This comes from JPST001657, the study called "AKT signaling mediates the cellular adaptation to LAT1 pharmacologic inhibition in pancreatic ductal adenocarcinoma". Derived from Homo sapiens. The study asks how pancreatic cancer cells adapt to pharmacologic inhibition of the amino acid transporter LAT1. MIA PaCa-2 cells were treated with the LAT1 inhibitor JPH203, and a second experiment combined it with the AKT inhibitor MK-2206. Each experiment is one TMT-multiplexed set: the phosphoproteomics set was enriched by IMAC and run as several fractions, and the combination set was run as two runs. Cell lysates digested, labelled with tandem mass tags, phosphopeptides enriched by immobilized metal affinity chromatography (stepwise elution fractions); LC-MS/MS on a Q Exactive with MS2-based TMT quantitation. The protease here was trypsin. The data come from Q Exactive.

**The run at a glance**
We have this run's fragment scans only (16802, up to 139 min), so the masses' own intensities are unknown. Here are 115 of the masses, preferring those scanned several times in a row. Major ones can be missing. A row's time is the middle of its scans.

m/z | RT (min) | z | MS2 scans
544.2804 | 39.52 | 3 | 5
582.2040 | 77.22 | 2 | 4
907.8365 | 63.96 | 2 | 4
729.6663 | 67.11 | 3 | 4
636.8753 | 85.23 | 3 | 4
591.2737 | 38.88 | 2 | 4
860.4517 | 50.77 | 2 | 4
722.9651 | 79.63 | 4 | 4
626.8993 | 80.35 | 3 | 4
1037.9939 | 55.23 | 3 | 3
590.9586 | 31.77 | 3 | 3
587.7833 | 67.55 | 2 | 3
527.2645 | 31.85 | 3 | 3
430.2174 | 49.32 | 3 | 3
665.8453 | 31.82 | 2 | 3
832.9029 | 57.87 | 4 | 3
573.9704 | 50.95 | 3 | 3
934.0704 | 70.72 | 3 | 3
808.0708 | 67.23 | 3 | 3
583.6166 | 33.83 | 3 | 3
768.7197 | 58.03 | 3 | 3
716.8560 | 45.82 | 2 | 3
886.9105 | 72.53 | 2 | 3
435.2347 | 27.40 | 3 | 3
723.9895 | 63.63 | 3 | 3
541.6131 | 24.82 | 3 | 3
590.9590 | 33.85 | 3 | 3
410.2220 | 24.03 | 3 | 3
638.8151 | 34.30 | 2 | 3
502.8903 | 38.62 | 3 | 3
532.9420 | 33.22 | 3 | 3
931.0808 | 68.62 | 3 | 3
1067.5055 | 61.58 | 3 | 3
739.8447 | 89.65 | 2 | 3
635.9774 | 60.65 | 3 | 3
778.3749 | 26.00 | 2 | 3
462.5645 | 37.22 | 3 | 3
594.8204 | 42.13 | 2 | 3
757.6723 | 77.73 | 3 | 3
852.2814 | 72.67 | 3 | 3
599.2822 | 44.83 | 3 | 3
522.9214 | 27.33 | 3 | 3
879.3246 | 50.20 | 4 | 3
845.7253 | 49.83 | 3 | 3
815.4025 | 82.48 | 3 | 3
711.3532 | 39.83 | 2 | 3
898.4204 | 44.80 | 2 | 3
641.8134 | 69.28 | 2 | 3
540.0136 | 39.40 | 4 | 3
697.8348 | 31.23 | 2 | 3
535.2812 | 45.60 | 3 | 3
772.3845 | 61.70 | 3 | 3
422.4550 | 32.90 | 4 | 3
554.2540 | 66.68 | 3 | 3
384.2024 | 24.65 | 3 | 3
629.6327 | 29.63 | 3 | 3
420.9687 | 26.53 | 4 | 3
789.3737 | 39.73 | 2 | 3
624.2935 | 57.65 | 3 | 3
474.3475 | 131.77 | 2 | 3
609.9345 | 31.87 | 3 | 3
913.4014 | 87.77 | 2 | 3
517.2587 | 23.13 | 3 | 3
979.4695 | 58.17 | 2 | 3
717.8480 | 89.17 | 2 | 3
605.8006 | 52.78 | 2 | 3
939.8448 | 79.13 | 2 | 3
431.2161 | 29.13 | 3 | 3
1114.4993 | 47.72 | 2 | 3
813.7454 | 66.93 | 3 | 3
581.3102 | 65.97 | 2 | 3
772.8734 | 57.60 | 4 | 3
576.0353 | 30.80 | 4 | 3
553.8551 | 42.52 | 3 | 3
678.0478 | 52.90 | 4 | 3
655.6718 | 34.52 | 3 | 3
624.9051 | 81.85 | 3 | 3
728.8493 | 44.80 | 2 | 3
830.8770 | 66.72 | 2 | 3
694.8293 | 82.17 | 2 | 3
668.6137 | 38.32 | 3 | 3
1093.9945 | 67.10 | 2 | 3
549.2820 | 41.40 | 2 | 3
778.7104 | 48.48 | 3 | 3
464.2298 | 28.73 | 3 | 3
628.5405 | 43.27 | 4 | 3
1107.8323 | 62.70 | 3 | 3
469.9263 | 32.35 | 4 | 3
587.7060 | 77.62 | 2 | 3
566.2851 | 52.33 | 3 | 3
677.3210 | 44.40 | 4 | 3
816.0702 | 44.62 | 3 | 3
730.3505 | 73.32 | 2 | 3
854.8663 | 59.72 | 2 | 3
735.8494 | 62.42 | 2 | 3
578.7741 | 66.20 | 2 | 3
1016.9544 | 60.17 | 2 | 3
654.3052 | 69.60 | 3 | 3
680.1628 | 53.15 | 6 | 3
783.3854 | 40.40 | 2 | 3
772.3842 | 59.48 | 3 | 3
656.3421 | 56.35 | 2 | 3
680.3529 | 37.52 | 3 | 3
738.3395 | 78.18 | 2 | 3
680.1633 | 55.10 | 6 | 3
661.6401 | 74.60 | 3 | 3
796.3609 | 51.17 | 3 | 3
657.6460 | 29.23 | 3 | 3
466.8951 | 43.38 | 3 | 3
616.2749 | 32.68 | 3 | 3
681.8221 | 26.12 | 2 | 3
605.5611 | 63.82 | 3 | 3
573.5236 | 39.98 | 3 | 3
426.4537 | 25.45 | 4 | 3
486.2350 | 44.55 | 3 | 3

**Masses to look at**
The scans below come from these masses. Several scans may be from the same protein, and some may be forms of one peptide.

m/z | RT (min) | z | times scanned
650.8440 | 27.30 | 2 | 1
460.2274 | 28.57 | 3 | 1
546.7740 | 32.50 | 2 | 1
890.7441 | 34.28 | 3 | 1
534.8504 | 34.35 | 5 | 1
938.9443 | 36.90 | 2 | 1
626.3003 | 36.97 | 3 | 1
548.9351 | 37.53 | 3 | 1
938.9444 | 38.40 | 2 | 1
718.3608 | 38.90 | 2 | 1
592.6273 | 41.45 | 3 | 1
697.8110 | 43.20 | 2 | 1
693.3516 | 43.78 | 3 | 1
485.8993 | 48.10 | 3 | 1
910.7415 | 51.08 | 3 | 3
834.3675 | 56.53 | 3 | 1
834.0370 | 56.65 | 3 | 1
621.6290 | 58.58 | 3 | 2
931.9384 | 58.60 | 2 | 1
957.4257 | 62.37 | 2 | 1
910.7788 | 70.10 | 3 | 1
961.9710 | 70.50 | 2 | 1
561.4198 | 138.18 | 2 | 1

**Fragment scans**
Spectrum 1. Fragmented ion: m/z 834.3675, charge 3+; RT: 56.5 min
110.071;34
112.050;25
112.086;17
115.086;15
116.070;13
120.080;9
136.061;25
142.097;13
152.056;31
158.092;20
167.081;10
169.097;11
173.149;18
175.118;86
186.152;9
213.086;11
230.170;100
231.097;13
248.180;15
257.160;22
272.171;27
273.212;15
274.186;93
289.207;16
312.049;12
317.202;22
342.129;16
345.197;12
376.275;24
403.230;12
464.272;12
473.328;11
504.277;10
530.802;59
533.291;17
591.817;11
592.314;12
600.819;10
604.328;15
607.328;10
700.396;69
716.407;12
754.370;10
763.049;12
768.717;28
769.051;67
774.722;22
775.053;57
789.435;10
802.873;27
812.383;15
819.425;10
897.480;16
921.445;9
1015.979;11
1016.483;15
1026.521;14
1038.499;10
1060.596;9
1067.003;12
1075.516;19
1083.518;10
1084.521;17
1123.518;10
Assignment: [+229.1629]-SFS[+79.9663]ASQSTDREGAS[+79.9663]PVTEVR at M+1
Posterior probability: 70%
Not ruled out: [+229.1629]-SFSAS[+79.9663]QSTDREGAS[+79.9663]PVTEVR at M+1 20%
Fragment ions for the first candidate: 175.118: y1+ | 274.186: y2+ | 403.230: y3+ | 504.277: y4+ | 700.396: y6+ | 317.202: b1+ | 464.272: b2+ | 158.092: y1-NH3+ | 257.160: y2-NH3+ | 897.480: y9-H3PO4+ | 1026.521: y10-H3PO4+ | 591.817: y11-H3PO4++ | 533.291: b3-H3PO4+ | 604.328: b4-H3PO4+ | 819.425: b6-H3PO4+ | 289.207: a1+ | 112.086: immonium R-NH3 | 120.080: immonium F | 230.170: cleaved tag | 592.314: y11-H3PO4++ iso1

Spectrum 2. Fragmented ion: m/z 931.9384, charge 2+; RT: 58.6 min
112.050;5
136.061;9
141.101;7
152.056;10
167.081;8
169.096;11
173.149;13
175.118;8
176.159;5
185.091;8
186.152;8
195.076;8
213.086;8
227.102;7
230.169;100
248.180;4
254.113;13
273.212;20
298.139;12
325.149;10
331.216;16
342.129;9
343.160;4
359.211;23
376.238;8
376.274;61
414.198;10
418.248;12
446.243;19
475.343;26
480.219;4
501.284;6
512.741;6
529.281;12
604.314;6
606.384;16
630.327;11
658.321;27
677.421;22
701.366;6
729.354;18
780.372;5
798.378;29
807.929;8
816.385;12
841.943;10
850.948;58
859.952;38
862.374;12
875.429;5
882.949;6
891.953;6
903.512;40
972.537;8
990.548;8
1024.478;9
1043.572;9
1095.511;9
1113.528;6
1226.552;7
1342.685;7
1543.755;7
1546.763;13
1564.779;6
Assignment: [+229.1629]-ESM[+15.9949]EAS[+79.9663]PEAMVK[+229.1629]
Posterior probability: 99%
Not ruled out: nothing close
Fragment ions: 376.274: y1+ | 475.343: y2+ | 606.384: y3+ | 677.421: y4+ | 903.512: y6+ | 359.211: b1+ | 446.243: b2+ | 972.537: y7-H3PO4+ | 1043.572: y8-H3PO4+ | 529.281: b3-CH4SO+ | 658.321: b4-CH4SO+ | 729.354: b5-CH4SO+ | 862.374: b6-H3PO4+ | 331.216: a1+ | 418.248: a2+ | 882.949: prec-H3PO4++ | 298.139: int(PEA) | 230.169: cleaved tag

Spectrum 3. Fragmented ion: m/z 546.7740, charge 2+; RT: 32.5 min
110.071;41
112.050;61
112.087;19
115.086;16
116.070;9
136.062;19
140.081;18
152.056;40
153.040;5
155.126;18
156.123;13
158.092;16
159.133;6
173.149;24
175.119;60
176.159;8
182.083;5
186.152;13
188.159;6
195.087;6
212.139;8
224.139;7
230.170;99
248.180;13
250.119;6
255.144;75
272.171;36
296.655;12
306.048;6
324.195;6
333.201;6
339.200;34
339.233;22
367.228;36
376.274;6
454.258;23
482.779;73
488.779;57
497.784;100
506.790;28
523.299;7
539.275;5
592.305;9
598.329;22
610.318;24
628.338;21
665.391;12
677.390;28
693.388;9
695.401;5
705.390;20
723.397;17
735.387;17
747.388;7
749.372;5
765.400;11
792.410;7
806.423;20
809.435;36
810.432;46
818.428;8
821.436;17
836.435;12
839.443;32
Assignment: [+229.1629]-HSS[+79.9663]SLPR
Posterior probability: 50%
Not ruled out: [+229.1629]-HSSS[+79.9663]LPR 40%; [+229.1629]-HS[+79.9663]SSLPR 5%
Fragment ions for the first candidate: 175.119: y1+ | 272.171: y2+ | 367.228: b1+ | 454.258: b2+ | 158.092: y1-NH3+ | 255.144: y2-NH3+ | 628.338: y6-H3PO4+ | 610.318: b4-H3PO4+ | 723.397: b5-H3PO4+ | 339.233: a1+ | 497.784: prec-H3PO4++ | 110.071: immonium H | 112.087: immonium R-NH3 | 230.170: cleaved tag

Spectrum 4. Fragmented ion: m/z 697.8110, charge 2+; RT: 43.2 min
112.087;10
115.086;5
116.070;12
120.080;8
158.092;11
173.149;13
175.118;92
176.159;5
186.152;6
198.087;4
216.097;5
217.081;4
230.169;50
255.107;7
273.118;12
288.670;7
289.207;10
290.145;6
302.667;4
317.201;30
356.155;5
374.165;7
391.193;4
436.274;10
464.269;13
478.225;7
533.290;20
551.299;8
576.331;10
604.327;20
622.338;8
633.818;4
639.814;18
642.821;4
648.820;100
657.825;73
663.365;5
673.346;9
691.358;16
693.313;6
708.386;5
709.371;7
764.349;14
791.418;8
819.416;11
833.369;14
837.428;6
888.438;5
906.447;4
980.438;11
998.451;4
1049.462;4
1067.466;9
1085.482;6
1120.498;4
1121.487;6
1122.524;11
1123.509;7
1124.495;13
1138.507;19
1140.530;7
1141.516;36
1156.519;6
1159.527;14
Assignment: [+229.1629]-SFS[+79.9663]ASQSTDR
Posterior probability: 70%
Not ruled out: [+229.1629]-SFSASQS[+79.9663]TDR 15%; [+229.1629]-SFSAS[+79.9663]QSTDR 10%
Fragment ions for the first candidate: 175.118: y1+ | 290.145: y2+ | 391.193: y3+ | 478.225: y4+ | 693.313: y6+ | 764.349: y7+ | 317.201: b1+ | 464.269: b2+ | 158.092: y1-NH3+ | 273.118: y2-NH3+ | 374.165: y3-NH3+ | 833.369: y8-H3PO4+ | 980.438: y9-H3PO4+ | 533.290: b3-H3PO4+ | 604.327: b4-H3PO4+ | 691.358: b5-H3PO4+ | 819.416: b6-H3PO4+ | 906.447: b7-H3PO4+ | 1122.524: b9-H3PO4+ | 289.207: a1+ | 436.274: a2+ | 648.820: prec-H3PO4++ | 198.087: int(SQ-H2O) | 216.097: int(SQ) | 217.081: int(TD) | 112.087: immonium R-NH3 | 120.080: immonium F | 230.169: cleaved tag

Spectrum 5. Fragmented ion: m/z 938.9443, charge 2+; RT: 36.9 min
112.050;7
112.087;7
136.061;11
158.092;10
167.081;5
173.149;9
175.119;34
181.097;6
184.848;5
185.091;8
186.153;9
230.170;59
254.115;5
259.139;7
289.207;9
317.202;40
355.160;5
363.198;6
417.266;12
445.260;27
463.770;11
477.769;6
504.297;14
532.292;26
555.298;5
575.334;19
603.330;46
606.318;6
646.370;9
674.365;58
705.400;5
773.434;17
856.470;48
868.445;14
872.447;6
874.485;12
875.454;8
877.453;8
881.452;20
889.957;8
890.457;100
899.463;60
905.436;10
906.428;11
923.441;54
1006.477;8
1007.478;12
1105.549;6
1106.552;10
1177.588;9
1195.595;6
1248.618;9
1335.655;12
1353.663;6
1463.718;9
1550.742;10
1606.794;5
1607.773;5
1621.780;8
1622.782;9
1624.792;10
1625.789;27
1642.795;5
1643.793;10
Assignment: [+229.1629]-SQSAAVT[+79.9663]PSSTTSSTR
Posterior probability: 95%
Not ruled out: nothing close
Fragment ions: 175.119: y1+ | 363.198: y3+ | 923.441: y9+ | 317.202: b1+ | 445.260: b2+ | 532.292: b3+ | 603.330: b4+ | 674.365: b5+ | 773.434: b6+ | 158.092: y1-NH3+ | 259.139: y2-NH3+ | 905.436: y9-H2O+ | 1006.477: y10-H3PO4+ | 1105.549: y11-H3PO4+ | 856.470: b7-H3PO4+ | 289.207: a1+ | 417.266: a2+ | 504.297: a3+ | 575.334: a4+ | 646.370: a5+ | 889.957: prec-H3PO4++ | 167.081: int(PS-H2O) | 185.091: int(PS) | 112.087: immonium R-NH3 | 230.170: cleaved tag

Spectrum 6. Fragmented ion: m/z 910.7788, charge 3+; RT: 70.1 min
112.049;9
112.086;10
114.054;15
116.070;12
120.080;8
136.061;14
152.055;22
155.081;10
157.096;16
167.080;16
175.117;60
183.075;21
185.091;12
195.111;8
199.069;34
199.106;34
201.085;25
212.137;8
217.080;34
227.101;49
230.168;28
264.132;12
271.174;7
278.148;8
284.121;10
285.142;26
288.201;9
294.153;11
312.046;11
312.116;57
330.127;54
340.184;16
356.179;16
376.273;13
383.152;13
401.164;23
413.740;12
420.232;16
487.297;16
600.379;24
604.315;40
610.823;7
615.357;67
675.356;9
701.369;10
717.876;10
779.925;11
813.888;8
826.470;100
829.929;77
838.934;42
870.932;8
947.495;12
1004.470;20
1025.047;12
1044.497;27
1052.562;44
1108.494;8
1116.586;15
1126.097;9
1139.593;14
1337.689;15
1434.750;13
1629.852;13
Assignment: [+42.0106]-ASEAPSPPRS[+79.9663]PPPPTSPEPELAQLR
Posterior probability: 50%
Not ruled out: [+42.0106]-ASEAPS[+79.9663]PPRSPPPPTSPEPELAQLR 50%
Fragment ions for the first candidate: 175.117: y1+ | 288.201: y2+ | 487.297: y4+ | 600.379: y5+ | 826.470: y7+ | 413.740: y7++ | 1052.562: y9+ | 1139.593: y10+ | 1337.689: y12+ | 1434.750: y13+ | 717.876: y13++ | 114.054: b1+ | 201.085: b2+ | 330.127: b3+ | 401.164: b4+ | 271.174: y2-NH3+ | 1116.586: y21-H3PO4++ | 183.075: b2-H2O+ | 312.116: b3-H2O+ | 383.152: b4-H2O+ | 1004.470: b10-H3PO4+ | 157.096: int(PS-CO) | 167.080: int(PS-H2O) | 185.091: int(PS) | 195.111: int(PP) | 199.069: int(SE-H2O) | 199.106: int(PT) | 217.080: int(SE) | 227.101: int(PE) | 340.184: int(PEL) | 112.086: immonium R-NH3

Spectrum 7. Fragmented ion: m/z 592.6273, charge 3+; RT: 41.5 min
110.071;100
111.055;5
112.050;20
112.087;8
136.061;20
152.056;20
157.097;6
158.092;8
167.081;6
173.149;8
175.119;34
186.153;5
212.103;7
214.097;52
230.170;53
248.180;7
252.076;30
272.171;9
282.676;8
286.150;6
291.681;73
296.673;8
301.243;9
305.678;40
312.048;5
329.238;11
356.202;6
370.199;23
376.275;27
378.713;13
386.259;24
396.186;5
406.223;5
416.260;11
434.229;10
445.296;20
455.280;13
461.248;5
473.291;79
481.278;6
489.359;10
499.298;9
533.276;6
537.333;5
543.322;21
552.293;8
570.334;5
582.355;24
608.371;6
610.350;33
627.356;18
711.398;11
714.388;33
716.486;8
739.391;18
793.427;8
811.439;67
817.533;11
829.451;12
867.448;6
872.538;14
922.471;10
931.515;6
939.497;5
Assignment: [+229.1629]-VGSHEQPSGAT[+79.9663]LQR
Posterior probability: 99%
Not ruled out: nothing close
Fragment ions: 175.119: y1+ | 416.260: y3+ | 329.238: b1+ | 386.259: b2+ | 473.291: b3+ | 610.350: b4+ | 305.678: b4++ | 739.391: b5+ | 370.199: b5++ | 867.448: b6+ | 434.229: b6++ | 158.092: y1-NH3+ | 286.150: y2-NH3+ | 499.298: y4-H3PO4+ | 570.334: y5-H3PO4+ | 627.356: y6-H3PO4+ | 714.388: y7-H3PO4+ | 811.439: y8-H3PO4+ | 406.223: y8-H3PO4++ | 939.497: y9-H3PO4+ | 455.280: b3-H2O+ | 296.673: b4-H2O++ | 301.243: a1+ | 445.296: a3+ | 582.355: a4+ | 711.398: a5+ | 110.071: immonium H | 112.087: immonium R-NH3 | 230.170: cleaved tag

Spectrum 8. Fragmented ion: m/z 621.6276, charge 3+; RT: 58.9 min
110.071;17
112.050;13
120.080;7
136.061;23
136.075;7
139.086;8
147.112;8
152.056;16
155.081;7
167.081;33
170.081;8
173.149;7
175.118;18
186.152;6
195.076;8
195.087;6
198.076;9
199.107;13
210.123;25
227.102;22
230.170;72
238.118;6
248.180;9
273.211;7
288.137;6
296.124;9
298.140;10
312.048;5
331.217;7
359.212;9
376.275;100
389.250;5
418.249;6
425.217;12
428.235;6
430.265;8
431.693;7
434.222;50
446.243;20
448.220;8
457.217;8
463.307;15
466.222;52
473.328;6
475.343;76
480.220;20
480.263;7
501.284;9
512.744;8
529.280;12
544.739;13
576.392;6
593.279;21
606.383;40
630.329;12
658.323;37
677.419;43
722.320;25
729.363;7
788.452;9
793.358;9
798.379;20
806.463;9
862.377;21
The same neutral mass as scan 2, in a different charge state and at about the same time. Shared peaks include that scan's b1+, b2+, y1+, y2+, y3+ and y4+.
Assignment: [+229.1629]-ESM[+15.9949]EAS[+79.9663]PEAMVK[+229.1629]
Posterior probability: 99%
Not ruled out: nothing close
Fragment ions: 376.275: y1+ | 475.343: y2+ | 606.383: y3+ | 677.419: y4+ | 806.463: y5+ | 359.212: b1+ | 446.243: b2+ | 593.279: b3+ | 722.320: b4+ | 793.358: b5+ | 788.452: y5-H2O+ | 428.235: b2-H2O+ | 529.280: b3-CH4SO+ | 658.323: b4-CH4SO+ | 729.363: b5-CH4SO+ | 862.377: b6-H3PO4+ | 331.217: a1+ | 418.249: a2+ | 298.140: int(PEA) | 230.170: cleaved tag

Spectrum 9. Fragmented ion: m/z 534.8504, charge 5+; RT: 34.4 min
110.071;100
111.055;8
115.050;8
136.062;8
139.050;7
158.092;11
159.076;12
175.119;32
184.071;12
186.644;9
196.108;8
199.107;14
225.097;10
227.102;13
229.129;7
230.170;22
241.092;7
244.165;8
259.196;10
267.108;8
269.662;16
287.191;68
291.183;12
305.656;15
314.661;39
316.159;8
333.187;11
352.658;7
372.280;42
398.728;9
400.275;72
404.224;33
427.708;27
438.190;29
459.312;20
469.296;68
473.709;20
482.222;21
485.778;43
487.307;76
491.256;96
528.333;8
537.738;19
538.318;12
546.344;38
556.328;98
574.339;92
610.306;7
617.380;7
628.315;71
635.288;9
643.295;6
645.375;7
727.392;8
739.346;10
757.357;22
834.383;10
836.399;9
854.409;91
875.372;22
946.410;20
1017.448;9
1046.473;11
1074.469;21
Assignment: [+229.1629]-GLSSAGGGS[+79.9663]PHREDAQPEHSASAR
Posterior probability: 99%
Not ruled out: nothing close
Fragment ions: 175.119: y1+ | 333.187: y3+ | 404.224: y4+ | 491.256: y5+ | 628.315: y6+ | 314.661: y6++ | 757.357: y7+ | 854.409: y8+ | 427.708: y8++ | 287.191: b1+ | 400.275: b2+ | 487.307: b3+ | 574.339: b4+ | 645.375: b5+ | 158.092: y1-NH3+ | 229.129: y2-NH3+ | 316.159: y3-NH3+ | 610.306: y6-H2O+ | 305.656: y6-H2O++ | 739.346: y7-H2O+ | 836.399: y8-H2O+ | 469.296: b3-H2O+ | 556.328: b4-H2O+ | 259.196: a1+ | 372.280: a2+ | 459.312: a3+ | 546.344: a4+ | 617.380: a5+ | 115.050: int(GG) | 159.076: int(SA) | 199.107: int(PE-CO) | 225.097: int(HS) | 227.102: int(PE) | 267.108: int(EH) | 635.288: int(PHRED) | 110.071: immonium H | 230.170: cleaved tag

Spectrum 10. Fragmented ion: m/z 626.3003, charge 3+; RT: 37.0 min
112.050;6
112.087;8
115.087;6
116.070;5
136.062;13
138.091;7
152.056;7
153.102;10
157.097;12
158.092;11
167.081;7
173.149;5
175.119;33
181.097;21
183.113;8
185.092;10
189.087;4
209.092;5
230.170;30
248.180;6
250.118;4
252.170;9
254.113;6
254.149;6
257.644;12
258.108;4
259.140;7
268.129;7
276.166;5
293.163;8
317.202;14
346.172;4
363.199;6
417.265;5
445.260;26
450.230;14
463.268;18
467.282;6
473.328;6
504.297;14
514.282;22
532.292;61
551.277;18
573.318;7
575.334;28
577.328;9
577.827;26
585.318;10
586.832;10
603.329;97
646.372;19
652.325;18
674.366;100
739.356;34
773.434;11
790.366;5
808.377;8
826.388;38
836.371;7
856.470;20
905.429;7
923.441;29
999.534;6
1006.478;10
Same neutral mass as scan 5, in a different charge state and at about the same time. The peaks in common include scan 5's b2+, b3+, b4+, b5+, b6+, y1+, y3+ and y9+.
Assignment: [+229.1629]-SQSAAVT[+79.9663]PSSTTSSTR
Posterior probability: 99%
Not ruled out: nothing close
Fragment ions: 175.119: y1+ | 276.166: y2+ | 363.199: y3+ | 450.230: y4+ | 551.277: y5+ | 652.325: y6+ | 739.356: y7+ | 826.388: y8+ | 923.441: y9+ | 317.202: b1+ | 445.260: b2+ | 532.292: b3+ | 603.329: b4+ | 674.366: b5+ | 773.434: b6+ | 158.092: y1-NH3+ | 259.140: y2-NH3+ | 346.172: y3-NH3+ | 808.377: y8-H2O+ | 905.429: y9-H2O+ | 1006.478: y10-H3PO4+ | 514.282: b3-H2O+ | 585.318: b4-H2O+ | 856.470: b7-H3PO4+ | 417.265: a2+ | 504.297: a3+ | 575.334: a4+ | 646.372: a5+ | 157.097: int(PS-CO) | 167.081: int(PS-H2O) | 185.092: int(PS) | 189.087: int(ST) | 112.087: immonium R-NH3 | 230.170: cleaved tag

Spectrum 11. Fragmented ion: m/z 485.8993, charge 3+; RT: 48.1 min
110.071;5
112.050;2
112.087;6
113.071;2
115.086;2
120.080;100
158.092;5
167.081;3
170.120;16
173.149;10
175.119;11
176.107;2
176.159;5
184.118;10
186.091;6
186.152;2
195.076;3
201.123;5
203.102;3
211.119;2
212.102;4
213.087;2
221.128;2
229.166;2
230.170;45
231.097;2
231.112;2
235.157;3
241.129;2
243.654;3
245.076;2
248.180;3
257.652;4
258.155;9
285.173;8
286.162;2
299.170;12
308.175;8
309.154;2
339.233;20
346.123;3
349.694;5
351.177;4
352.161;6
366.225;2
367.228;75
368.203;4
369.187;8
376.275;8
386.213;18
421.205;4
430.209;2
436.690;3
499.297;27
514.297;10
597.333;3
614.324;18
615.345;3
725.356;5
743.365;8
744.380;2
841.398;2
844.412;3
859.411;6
Assignment: [+229.1629]-HFTEDIQT[+79.9663]R
Posterior probability: 99%
Not ruled out: nothing close
Fragment ions: 175.119: y1+ | 367.228: b1+ | 184.118: b1++ | 514.297: b2+ | 257.652: b2++ | 615.345: b3+ | 308.175: b3++ | 744.380: b4+ | 859.411: b5+ | 430.209: b5++ | 158.092: y1-NH3+ | 258.155: y2-H3PO4+ | 386.213: y3-H3PO4+ | 499.297: y4-H3PO4+ | 614.324: y5-H3PO4+ | 743.365: y6-H3PO4+ | 844.412: y7-H3PO4+ | 597.333: b3-H2O+ | 299.170: b3-H2O++ | 841.398: b5-H2O+ | 421.205: b5-H2O++ | 339.233: a1+ | 203.102: int(TE-CO) | 213.087: int(TE-H2O) | 231.097: int(TE) | 245.076: int(ED) | 346.123: int(TED) | 110.071: immonium H | 112.087: immonium R-NH3 | 120.080: immonium F | 230.170: cleaved tag

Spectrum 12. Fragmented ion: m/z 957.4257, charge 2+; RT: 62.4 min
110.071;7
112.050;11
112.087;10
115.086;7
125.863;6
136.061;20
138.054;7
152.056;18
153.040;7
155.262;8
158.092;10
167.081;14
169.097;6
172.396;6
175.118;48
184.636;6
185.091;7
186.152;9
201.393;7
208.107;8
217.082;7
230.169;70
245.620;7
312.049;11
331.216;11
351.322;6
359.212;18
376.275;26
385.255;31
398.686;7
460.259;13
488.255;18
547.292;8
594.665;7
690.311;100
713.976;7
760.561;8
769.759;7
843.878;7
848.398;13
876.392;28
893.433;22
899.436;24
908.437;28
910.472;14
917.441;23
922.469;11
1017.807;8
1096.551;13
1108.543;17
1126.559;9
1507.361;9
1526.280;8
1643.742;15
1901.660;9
Assignment: [+229.1629]-EESDWPASGSSS[+79.9663]PLR
Posterior probability: 50%
Not ruled out: [+229.1629]-EESDWPAS[+79.9663]GSSSPLR 15%; [+229.1629]-EESDWPASGS[+79.9663]SSPLR 10%; [+229.1629]-EESDWPASGSS[+79.9663]SPLR 10%
Fragment ions for the first candidate: 175.118: y1+ | 385.255: y3+ | 359.212: b1+ | 488.255: b2+ | 690.311: b4+ | 876.392: b5+ | 158.092: y1-NH3+ | 1126.559: y11-H3PO4+ | 331.216: a1+ | 460.259: a2+ | 547.292: a3+ | 848.398: a5+ | 908.437: prec-H3PO4++ | 112.087: immonium R-NH3 | 230.169: cleaved tag

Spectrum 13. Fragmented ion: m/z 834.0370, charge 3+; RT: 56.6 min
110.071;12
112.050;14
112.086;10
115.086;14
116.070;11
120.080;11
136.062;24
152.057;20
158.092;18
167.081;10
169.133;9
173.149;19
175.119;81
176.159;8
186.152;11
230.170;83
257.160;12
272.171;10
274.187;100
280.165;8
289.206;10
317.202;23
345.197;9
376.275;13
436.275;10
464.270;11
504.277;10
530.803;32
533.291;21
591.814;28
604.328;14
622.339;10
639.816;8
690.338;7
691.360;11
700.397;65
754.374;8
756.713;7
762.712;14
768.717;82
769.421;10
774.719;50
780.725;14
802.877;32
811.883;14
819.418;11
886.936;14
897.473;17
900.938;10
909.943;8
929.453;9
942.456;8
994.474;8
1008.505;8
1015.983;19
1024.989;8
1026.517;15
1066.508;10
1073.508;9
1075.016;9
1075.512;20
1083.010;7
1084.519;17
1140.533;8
Assignment: [+229.1629]-SFSAS[+79.9663]QSTDREGAS[+79.9663]PVTEVR
Posterior probability: 55%
Not ruled out: [+229.1629]-SFSASQS[+79.9663]TDREGAS[+79.9663]PVTEVR 20%; [+229.1629]-SFSASQST[+79.9663]DREGAS[+79.9663]PVTEVR 15%; [+229.1629]-SFS[+79.9663]ASQSTDREGAS[+79.9663]PVTEVR 10%
Fragment ions for the first candidate: 175.119: y1+ | 274.187: y2+ | 504.277: y4+ | 700.397: y6+ | 317.202: b1+ | 464.270: b2+ | 622.339: b4+ | 158.092: y1-NH3+ | 257.160: y2-NH3+ | 769.421: y7-H3PO4+ | 897.473: y9-H3PO4+ | 1026.517: y10-H3PO4+ | 591.814: y11-H3PO4++ | 533.291: b3-H2O+ | 604.328: b4-H2O+ | 691.360: b5-H3PO4+ | 819.418: b6-H3PO4+ | 639.816: b10-H3PO4++ | 289.206: a1+ | 436.275: a2+ | 112.086: immonium R-NH3 | 120.080: immonium F | 230.170: cleaved tag

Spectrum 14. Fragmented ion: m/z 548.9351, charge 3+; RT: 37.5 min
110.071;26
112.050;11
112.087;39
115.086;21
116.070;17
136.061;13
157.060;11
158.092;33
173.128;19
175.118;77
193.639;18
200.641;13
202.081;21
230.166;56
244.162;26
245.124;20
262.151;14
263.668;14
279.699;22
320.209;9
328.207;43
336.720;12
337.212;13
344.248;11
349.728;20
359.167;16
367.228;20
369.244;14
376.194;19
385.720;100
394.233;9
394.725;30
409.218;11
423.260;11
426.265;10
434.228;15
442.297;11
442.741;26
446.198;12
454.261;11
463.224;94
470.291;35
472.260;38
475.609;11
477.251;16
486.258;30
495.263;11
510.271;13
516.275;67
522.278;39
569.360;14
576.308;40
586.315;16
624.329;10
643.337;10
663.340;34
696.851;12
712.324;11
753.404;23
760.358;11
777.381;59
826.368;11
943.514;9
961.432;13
Assignment: [+229.1629]-RTVS[+79.9663]DNSLSNSR
Posterior probability: 99%
Not ruled out: nothing close
Fragment ions: 175.118: y1+ | 262.151: y2+ | 376.194: y3+ | 463.224: y4+ | 576.308: y5+ | 663.340: y6+ | 777.381: y7+ | 193.639: b1++ | 244.162: b2++ | 158.092: y1-NH3+ | 245.124: y2-NH3+ | 359.167: y3-NH3+ | 446.198: y4-NH3+ | 760.358: y7-NH3+ | 961.432: y9-H3PO4+ | 470.291: b2-NH3+ | 569.360: b3-NH3+ | 328.207: b4-H3PO4++ | 385.720: b5-H3PO4++ | 442.741: b6-H3PO4++ | 486.258: b7-H3PO4++ | 586.315: b9-H3PO4++ | 643.337: b10-H3PO4++ | 516.275: prec-H3PO4+++ | 202.081: int(NS) | 112.087: immonium R-NH3

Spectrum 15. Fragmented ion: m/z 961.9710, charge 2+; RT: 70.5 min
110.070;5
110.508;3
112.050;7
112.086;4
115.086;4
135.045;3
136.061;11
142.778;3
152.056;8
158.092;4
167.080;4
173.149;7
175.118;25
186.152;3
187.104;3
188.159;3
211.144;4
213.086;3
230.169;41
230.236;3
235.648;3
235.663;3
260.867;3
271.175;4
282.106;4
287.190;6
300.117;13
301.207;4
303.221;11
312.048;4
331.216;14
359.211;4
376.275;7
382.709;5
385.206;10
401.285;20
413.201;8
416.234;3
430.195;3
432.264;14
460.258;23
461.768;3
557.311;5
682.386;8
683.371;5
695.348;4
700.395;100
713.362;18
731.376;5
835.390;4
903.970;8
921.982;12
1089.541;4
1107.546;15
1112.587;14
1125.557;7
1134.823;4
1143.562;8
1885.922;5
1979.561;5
Assignment: [+229.1629]-TEPSS[+79.9663]PLSDPSDIIR
Posterior probability: 80%
Not ruled out: [+229.1629]-TEPS[+79.9663]SPLSDPSDIIR 10%; [+229.1629]-TEPSSPLS[+79.9663]DPSDIIR 5%
Fragment ions for the first candidate: 175.118: y1+ | 401.285: y3+ | 700.395: y6+ | 1112.587: y10+ | 331.216: b1+ | 460.258: b2+ | 557.311: b3+ | 158.092: y1-NH3+ | 271.175: y2-NH3+ | 682.386: y6-H2O+ | 683.371: y6-NH3+ | 713.362: b5-H3PO4+ | 1125.557: b9-H3PO4+ | 303.221: a1+ | 432.264: a2+ | 211.144: int(PL) | 213.086: int(DP) | 282.106: int(SDP-H2O) | 300.117: int(SDP) | 413.201: int(PLSD) | 112.086: immonium R-NH3 | 230.169: cleaved tag

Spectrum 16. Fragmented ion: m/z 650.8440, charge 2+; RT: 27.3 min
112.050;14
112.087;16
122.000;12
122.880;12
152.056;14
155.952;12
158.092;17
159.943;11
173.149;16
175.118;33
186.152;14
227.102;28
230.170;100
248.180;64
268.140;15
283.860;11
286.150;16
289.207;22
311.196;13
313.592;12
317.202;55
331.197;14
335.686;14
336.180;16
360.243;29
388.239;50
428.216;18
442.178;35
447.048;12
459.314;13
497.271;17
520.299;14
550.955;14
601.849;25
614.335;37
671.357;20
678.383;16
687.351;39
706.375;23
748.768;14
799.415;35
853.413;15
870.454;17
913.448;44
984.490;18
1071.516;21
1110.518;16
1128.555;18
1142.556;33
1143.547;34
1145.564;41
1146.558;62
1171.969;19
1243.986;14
Assignment: [+229.1629]-SAPEGQAQQR
Posterior probability: 99%
Not ruled out: nothing close
Fragment ions: 175.118: y1+ | 687.351: y6+ | 913.448: y8+ | 984.490: y9+ | 317.202: b1+ | 388.239: b2+ | 614.335: b4+ | 671.357: b5+ | 799.415: b6+ | 870.454: b7+ | 158.092: y1-NH3+ | 286.150: y2-NH3+ | 853.413: b7-NH3+ | 289.207: a1+ | 360.243: a2+ | 112.087: immonium R-NH3 | 230.170: cleaved tag

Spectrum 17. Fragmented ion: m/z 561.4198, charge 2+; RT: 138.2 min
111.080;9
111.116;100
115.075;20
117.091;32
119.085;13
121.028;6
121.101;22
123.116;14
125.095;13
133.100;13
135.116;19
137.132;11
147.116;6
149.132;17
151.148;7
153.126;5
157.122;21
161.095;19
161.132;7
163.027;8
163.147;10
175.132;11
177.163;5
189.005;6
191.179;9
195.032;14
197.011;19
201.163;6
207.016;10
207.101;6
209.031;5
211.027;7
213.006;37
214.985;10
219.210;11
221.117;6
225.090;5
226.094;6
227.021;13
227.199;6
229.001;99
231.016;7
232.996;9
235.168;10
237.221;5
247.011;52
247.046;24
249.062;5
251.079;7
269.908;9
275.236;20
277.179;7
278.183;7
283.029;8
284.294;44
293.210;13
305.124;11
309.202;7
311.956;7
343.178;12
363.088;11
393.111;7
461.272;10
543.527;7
Assignment: no reliable match

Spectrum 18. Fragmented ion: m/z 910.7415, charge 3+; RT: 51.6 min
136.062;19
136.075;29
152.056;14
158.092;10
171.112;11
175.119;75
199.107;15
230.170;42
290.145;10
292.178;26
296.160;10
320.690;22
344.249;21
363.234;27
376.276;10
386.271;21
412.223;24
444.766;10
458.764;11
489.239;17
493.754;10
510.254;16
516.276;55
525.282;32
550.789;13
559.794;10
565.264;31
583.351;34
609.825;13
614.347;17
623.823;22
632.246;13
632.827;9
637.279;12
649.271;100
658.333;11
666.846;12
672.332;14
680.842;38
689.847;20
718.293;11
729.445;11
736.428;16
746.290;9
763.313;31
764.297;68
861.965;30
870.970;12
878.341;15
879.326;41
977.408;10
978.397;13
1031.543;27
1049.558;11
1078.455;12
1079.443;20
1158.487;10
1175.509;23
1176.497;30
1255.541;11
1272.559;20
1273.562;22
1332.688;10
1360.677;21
Assignment: [+229.1629]-RQS[+79.9663]GLYDSQNPPTVNNC[+57.0215]AQDR at M+1
Posterior probability: 95%
Not ruled out: nothing close
Fragment ions: 175.119: y1+ | 290.145: y2+ | 489.239: y4+ | 649.271: y5+ | 763.313: y6+ | 386.271: b1+ | 565.264: b7++ | 158.092: y1-NH3+ | 632.246: y5-NH3+ | 746.290: y6-NH3+ | 583.351: b3-H3PO4+ | 292.178: b3-H3PO4++ | 320.690: b4-H3PO4++ | 458.764: b6-H3PO4++ | 1031.543: b7-H3PO4+ | 516.276: b7-H3PO4++ | 559.794: b8-H3PO4++ | 623.823: b9-H3PO4++ | 1360.677: b10-H3PO4+ | 680.842: b10-H3PO4++ | 171.112: int(GL) | 199.107: int(PT) | 296.160: int(PPT) | 136.075: immonium Y | 230.170: cleaved tag

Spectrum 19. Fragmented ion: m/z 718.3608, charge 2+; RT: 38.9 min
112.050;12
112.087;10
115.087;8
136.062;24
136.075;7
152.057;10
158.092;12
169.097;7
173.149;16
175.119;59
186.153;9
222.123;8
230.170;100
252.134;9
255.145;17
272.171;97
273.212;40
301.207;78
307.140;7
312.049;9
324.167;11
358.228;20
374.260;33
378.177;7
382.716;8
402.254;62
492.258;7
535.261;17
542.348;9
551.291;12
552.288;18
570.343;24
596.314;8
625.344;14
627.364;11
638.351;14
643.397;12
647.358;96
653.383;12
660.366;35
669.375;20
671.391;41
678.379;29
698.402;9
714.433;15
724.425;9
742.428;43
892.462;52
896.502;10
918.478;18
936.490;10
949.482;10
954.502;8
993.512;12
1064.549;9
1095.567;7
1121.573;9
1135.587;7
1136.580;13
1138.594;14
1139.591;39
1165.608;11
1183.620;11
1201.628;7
Assignment: [+229.1629]-ATPATAPGTS[+79.9663]PR
Posterior probability: 95%
Not ruled out: nothing close
Fragment ions: 175.119: y1+ | 272.171: y2+ | 301.207: b1+ | 402.254: b2+ | 570.343: b4+ | 671.391: b5+ | 742.428: b6+ | 896.502: b8+ | 158.092: y1-NH3+ | 255.145: y2-NH3+ | 596.314: y6-H3PO4+ | 936.490: y10-H3PO4+ | 653.383: b5-H2O+ | 724.425: b6-H2O+ | 273.212: a1+ | 374.260: a2+ | 542.348: a4+ | 643.397: a5+ | 714.433: a6+ | 669.375: prec-H3PO4++ | 169.097: int(PA) | 112.087: immonium R-NH3 | 230.170: cleaved tag

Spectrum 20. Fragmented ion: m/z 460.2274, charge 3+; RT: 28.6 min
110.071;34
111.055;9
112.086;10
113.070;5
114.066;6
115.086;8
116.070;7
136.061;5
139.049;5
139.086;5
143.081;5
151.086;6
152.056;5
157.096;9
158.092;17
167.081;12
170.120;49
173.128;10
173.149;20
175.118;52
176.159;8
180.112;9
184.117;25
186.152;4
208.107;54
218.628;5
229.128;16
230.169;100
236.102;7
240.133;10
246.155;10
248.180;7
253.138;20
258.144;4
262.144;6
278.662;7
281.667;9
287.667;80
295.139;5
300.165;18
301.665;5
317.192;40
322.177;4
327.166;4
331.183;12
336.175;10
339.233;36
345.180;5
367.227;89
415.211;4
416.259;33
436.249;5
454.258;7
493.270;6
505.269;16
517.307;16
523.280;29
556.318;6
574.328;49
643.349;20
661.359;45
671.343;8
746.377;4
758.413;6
Assignment: [+229.1629]-HSS[+79.9663]PSGTVAAR
Posterior probability: 85%
Not ruled out: [+229.1629]-HS[+79.9663]SPSGTVAAR 10%
Fragment ions for the first candidate: 175.118: y1+ | 246.155: y2+ | 317.192: y3+ | 416.259: y4+ | 517.307: y5+ | 574.328: y6+ | 287.667: y6++ | 661.359: y7+ | 331.183: y7++ | 758.413: y8+ | 367.227: b1+ | 184.117: b1++ | 454.258: b2+ | 158.092: y1-NH3+ | 229.128: y2-NH3+ | 300.165: y3-NH3+ | 556.318: y6-H2O+ | 278.662: y6-H2O++ | 643.349: y7-H2O+ | 322.177: y7-H2O++ | 436.249: b2-H2O+ | 218.628: b2-H2O++ | 523.280: b3-H3PO4+ | 262.144: b3-H3PO4++ | 339.233: a1+ | 115.086: int(AA-CO) | 143.081: int(AA) | 240.133: int(GTV-H2O) | 258.144: int(GTV) | 110.071: immonium H | 112.086: immonium R-NH3 | 230.169: cleaved tag

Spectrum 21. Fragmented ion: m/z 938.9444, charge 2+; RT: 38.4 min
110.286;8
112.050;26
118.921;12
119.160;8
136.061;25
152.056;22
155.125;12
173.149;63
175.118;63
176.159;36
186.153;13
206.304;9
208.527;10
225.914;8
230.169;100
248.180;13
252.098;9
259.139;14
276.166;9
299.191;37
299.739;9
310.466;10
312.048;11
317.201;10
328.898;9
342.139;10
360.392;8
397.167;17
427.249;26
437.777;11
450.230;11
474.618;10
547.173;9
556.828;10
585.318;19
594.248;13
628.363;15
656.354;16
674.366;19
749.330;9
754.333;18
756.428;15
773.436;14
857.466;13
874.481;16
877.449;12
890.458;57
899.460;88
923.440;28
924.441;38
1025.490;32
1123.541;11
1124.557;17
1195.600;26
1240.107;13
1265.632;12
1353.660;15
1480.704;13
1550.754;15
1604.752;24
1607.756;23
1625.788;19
Same neutral mass as scan 10, in a different charge state. A modification may sit on another residue here, which would move the fragments between the two sites. The peaks in common include that scan's y1+, y2+, y4+ and y9+.
Assignment: [+229.1629]-S[+79.9663]QSAAVTPSSTTSSTR
Posterior probability: 98%
Not ruled out: nothing close
Fragment ions: 175.118: y1+ | 276.166: y2+ | 450.230: y4+ | 923.440: y9+ | 1123.541: y11+ | 1265.632: y13+ | 1480.704: y15+ | 397.167: b1+ | 754.333: b5+ | 259.139: y2-NH3+ | 427.249: b2-H3PO4+ | 594.248: b3-H2O+ | 585.318: b4-H3PO4+ | 656.354: b5-H3PO4+ | 230.169: cleaved tag

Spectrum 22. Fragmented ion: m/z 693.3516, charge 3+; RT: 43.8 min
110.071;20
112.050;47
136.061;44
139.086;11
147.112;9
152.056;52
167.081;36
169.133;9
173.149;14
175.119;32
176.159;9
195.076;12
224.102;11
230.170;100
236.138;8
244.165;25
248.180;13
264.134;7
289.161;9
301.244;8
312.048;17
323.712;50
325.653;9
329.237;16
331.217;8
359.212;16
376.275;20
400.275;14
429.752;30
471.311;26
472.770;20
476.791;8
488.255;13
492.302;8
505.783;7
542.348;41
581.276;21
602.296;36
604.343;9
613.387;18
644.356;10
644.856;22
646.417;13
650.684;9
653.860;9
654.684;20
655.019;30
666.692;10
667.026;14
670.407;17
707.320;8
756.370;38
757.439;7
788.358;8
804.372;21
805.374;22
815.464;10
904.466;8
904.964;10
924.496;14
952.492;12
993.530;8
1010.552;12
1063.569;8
Assignment: [+229.1629]-EEGGPGPVST[+79.9663]PDNRK[+229.1629]
Posterior probability: 70%
Not ruled out: [+229.1629]-EEGGPGPVS[+79.9663]TPDNRK[+229.1629] 30%
Fragment ions for the first candidate: 376.275: y1+ | 646.417: y3+ | 323.712: y3++ | 429.752: y5++ | 359.212: b1+ | 488.255: b2+ | 602.296: b4+ | 756.370: b6+ | 952.492: b8+ | 331.217: a1+ | 924.496: a8+ | 230.170: cleaved tag

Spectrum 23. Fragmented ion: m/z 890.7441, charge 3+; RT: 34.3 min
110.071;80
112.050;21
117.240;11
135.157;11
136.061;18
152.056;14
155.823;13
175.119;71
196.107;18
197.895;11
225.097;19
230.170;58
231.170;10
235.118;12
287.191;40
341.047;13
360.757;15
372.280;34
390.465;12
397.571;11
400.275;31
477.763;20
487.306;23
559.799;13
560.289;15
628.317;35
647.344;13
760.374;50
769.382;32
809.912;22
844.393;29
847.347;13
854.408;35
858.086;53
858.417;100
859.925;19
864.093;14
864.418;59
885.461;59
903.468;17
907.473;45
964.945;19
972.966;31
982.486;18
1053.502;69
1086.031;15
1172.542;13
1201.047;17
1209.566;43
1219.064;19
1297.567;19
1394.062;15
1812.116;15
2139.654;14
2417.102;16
The same neutral mass as scan 9, at another charge and at about the same time. A modification may sit on another residue here, which would move the fragments between the two sites. Shared peaks include scan 9's b1+, b2+, b3+, y1+, y6+ and y8+.
Assignment: [+229.1629]-GLSS[+79.9663]AGGGSPHREDAQPEHSASAR
Posterior probability: 60%
Not ruled out: [+229.1629]-GLSSAGGGS[+79.9663]PHREDAQPEHSASAR 25%
Fragment ions for the first candidate: 175.119: y1+ | 628.317: y6+ | 854.408: y8+ | 1053.502: y10+ | 1297.567: y12+ | 844.393: y15++ | 287.191: b1+ | 400.275: b2+ | 487.306: b3+ | 885.461: b9-H3PO4+ | 560.289: b11-H3PO4++ | 760.374: b14-H3PO4++ | 859.925: b16-H3PO4++ | 972.966: b18-H3PO4++ | 372.280: a2+ | 858.086: prec-H3PO4+++ | 225.097: int(HS) | 235.118: int(PH) | 110.071: immonium H | 230.170: cleaved tag | 858.417: prec-H3PO4+++ iso1

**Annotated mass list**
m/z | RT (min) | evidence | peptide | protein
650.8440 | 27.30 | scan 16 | [+229.1629]-SAPEGQAQQR | YBX1
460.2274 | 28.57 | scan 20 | [+229.1629]-HSS[+79.9663]PSGTVAAR (site uncertain) | APC
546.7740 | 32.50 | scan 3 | [+229.1629]-HSS[+79.9663]SLPR (site uncertain) | APC
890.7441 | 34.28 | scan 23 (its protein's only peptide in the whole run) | [+229.1629]-GLSS[+79.9663]AGGGSPHREDAQPEHSASAR (site uncertain) | BRF1 (rests on one peptide)
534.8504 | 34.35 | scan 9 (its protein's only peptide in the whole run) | [+229.1629]-GLSSAGGGS[+79.9663]PHREDAQPEHSASAR | BRF1 (rests on one peptide)
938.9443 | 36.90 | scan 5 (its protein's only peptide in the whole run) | [+229.1629]-SQSAAVT[+79.9663]PSSTTSSTR | ADRM1 (rests on one peptide)
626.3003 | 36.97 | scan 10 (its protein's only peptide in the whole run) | [+229.1629]-SQSAAVT[+79.9663]PSSTTSSTR | ADRM1 (rests on one peptide)
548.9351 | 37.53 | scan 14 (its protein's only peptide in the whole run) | [+229.1629]-RTVS[+79.9663]DNSLSNSR | FNBP1 (rests on one peptide)
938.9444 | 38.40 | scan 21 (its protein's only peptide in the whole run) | [+229.1629]-S[+79.9663]QSAAVTPSSTTSSTR | ADRM1 (rests on one peptide)
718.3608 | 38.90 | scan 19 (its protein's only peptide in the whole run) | [+229.1629]-ATPATAPGTS[+79.9663]PR | AGAP3 (rests on one peptide)
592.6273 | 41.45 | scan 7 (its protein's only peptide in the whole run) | [+229.1629]-VGSHEQPSGAT[+79.9663]LQR | MTSS2 (rests on one peptide)
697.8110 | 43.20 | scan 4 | [+229.1629]-SFS[+79.9663]ASQSTDR (site uncertain) | ZBTB21
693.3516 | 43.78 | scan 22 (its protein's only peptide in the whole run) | [+229.1629]-EEGGPGPVST[+79.9663]PDNRK[+229.1629] (site uncertain) | RNF40 (rests on one peptide)
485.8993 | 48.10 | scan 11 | [+229.1629]-HFTEDIQT[+79.9663]R | SRPK2 (or a close relative)
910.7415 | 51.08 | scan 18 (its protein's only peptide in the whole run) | [+229.1629]-RQS[+79.9663]GLYDSQNPPTVNNC[+57.0215]AQDR at M+1 | FNBP1 (rests on one peptide)
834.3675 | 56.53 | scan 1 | [+229.1629]-SFS[+79.9663]ASQSTDREGAS[+79.9663]PVTEVR at M+1 (site uncertain) | ZBTB21
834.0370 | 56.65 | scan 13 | [+229.1629]-SFSAS[+79.9663]QSTDREGAS[+79.9663]PVTEVR (site uncertain) | ZBTB21
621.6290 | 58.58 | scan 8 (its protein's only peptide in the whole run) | [+229.1629]-ESM[+15.9949]EAS[+79.9663]PEAMVK[+229.1629] | MAP7D3 (rests on one peptide)
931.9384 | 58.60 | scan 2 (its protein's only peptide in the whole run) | [+229.1629]-ESM[+15.9949]EAS[+79.9663]PEAMVK[+229.1629] | MAP7D3 (rests on one peptide)
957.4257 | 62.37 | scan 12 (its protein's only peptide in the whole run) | [+229.1629]-EESDWPASGSSS[+79.9663]PLR (site uncertain) | PHF23 (rests on one peptide)
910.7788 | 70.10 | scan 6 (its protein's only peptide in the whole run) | [+42.0106]-ASEAPSPPRS[+79.9663]PPPPTSPEPELAQLR (site uncertain) | AGGF1 (rests on one peptide)
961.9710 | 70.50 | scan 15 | [+229.1629]-TEPSS[+79.9663]PLSDPSDIIR (site uncertain) | ZBTB21
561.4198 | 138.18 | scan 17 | unlabelled | -

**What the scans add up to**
- Scans 1, 4, 13 and 15: 3 peptides of Zinc finger and BTB domain-containing protein 21 (ZBTB21, Q9ULJ3). These scans cover residues 409-428 and 431-445 of its 1066 residues.
- Scans 3 and 20: 2 peptides of Adenomatous polyposis coli protein (APC, P25054). These scans cover residues 2554-2560 and 2770-2780 of its 2843 residues.
- Scans 14 and 18: 2 peptides of Formin-binding protein 1 (FNBP1, Q96RU3). These scans cover residues 293-304 and 495-515 of its 617 residues.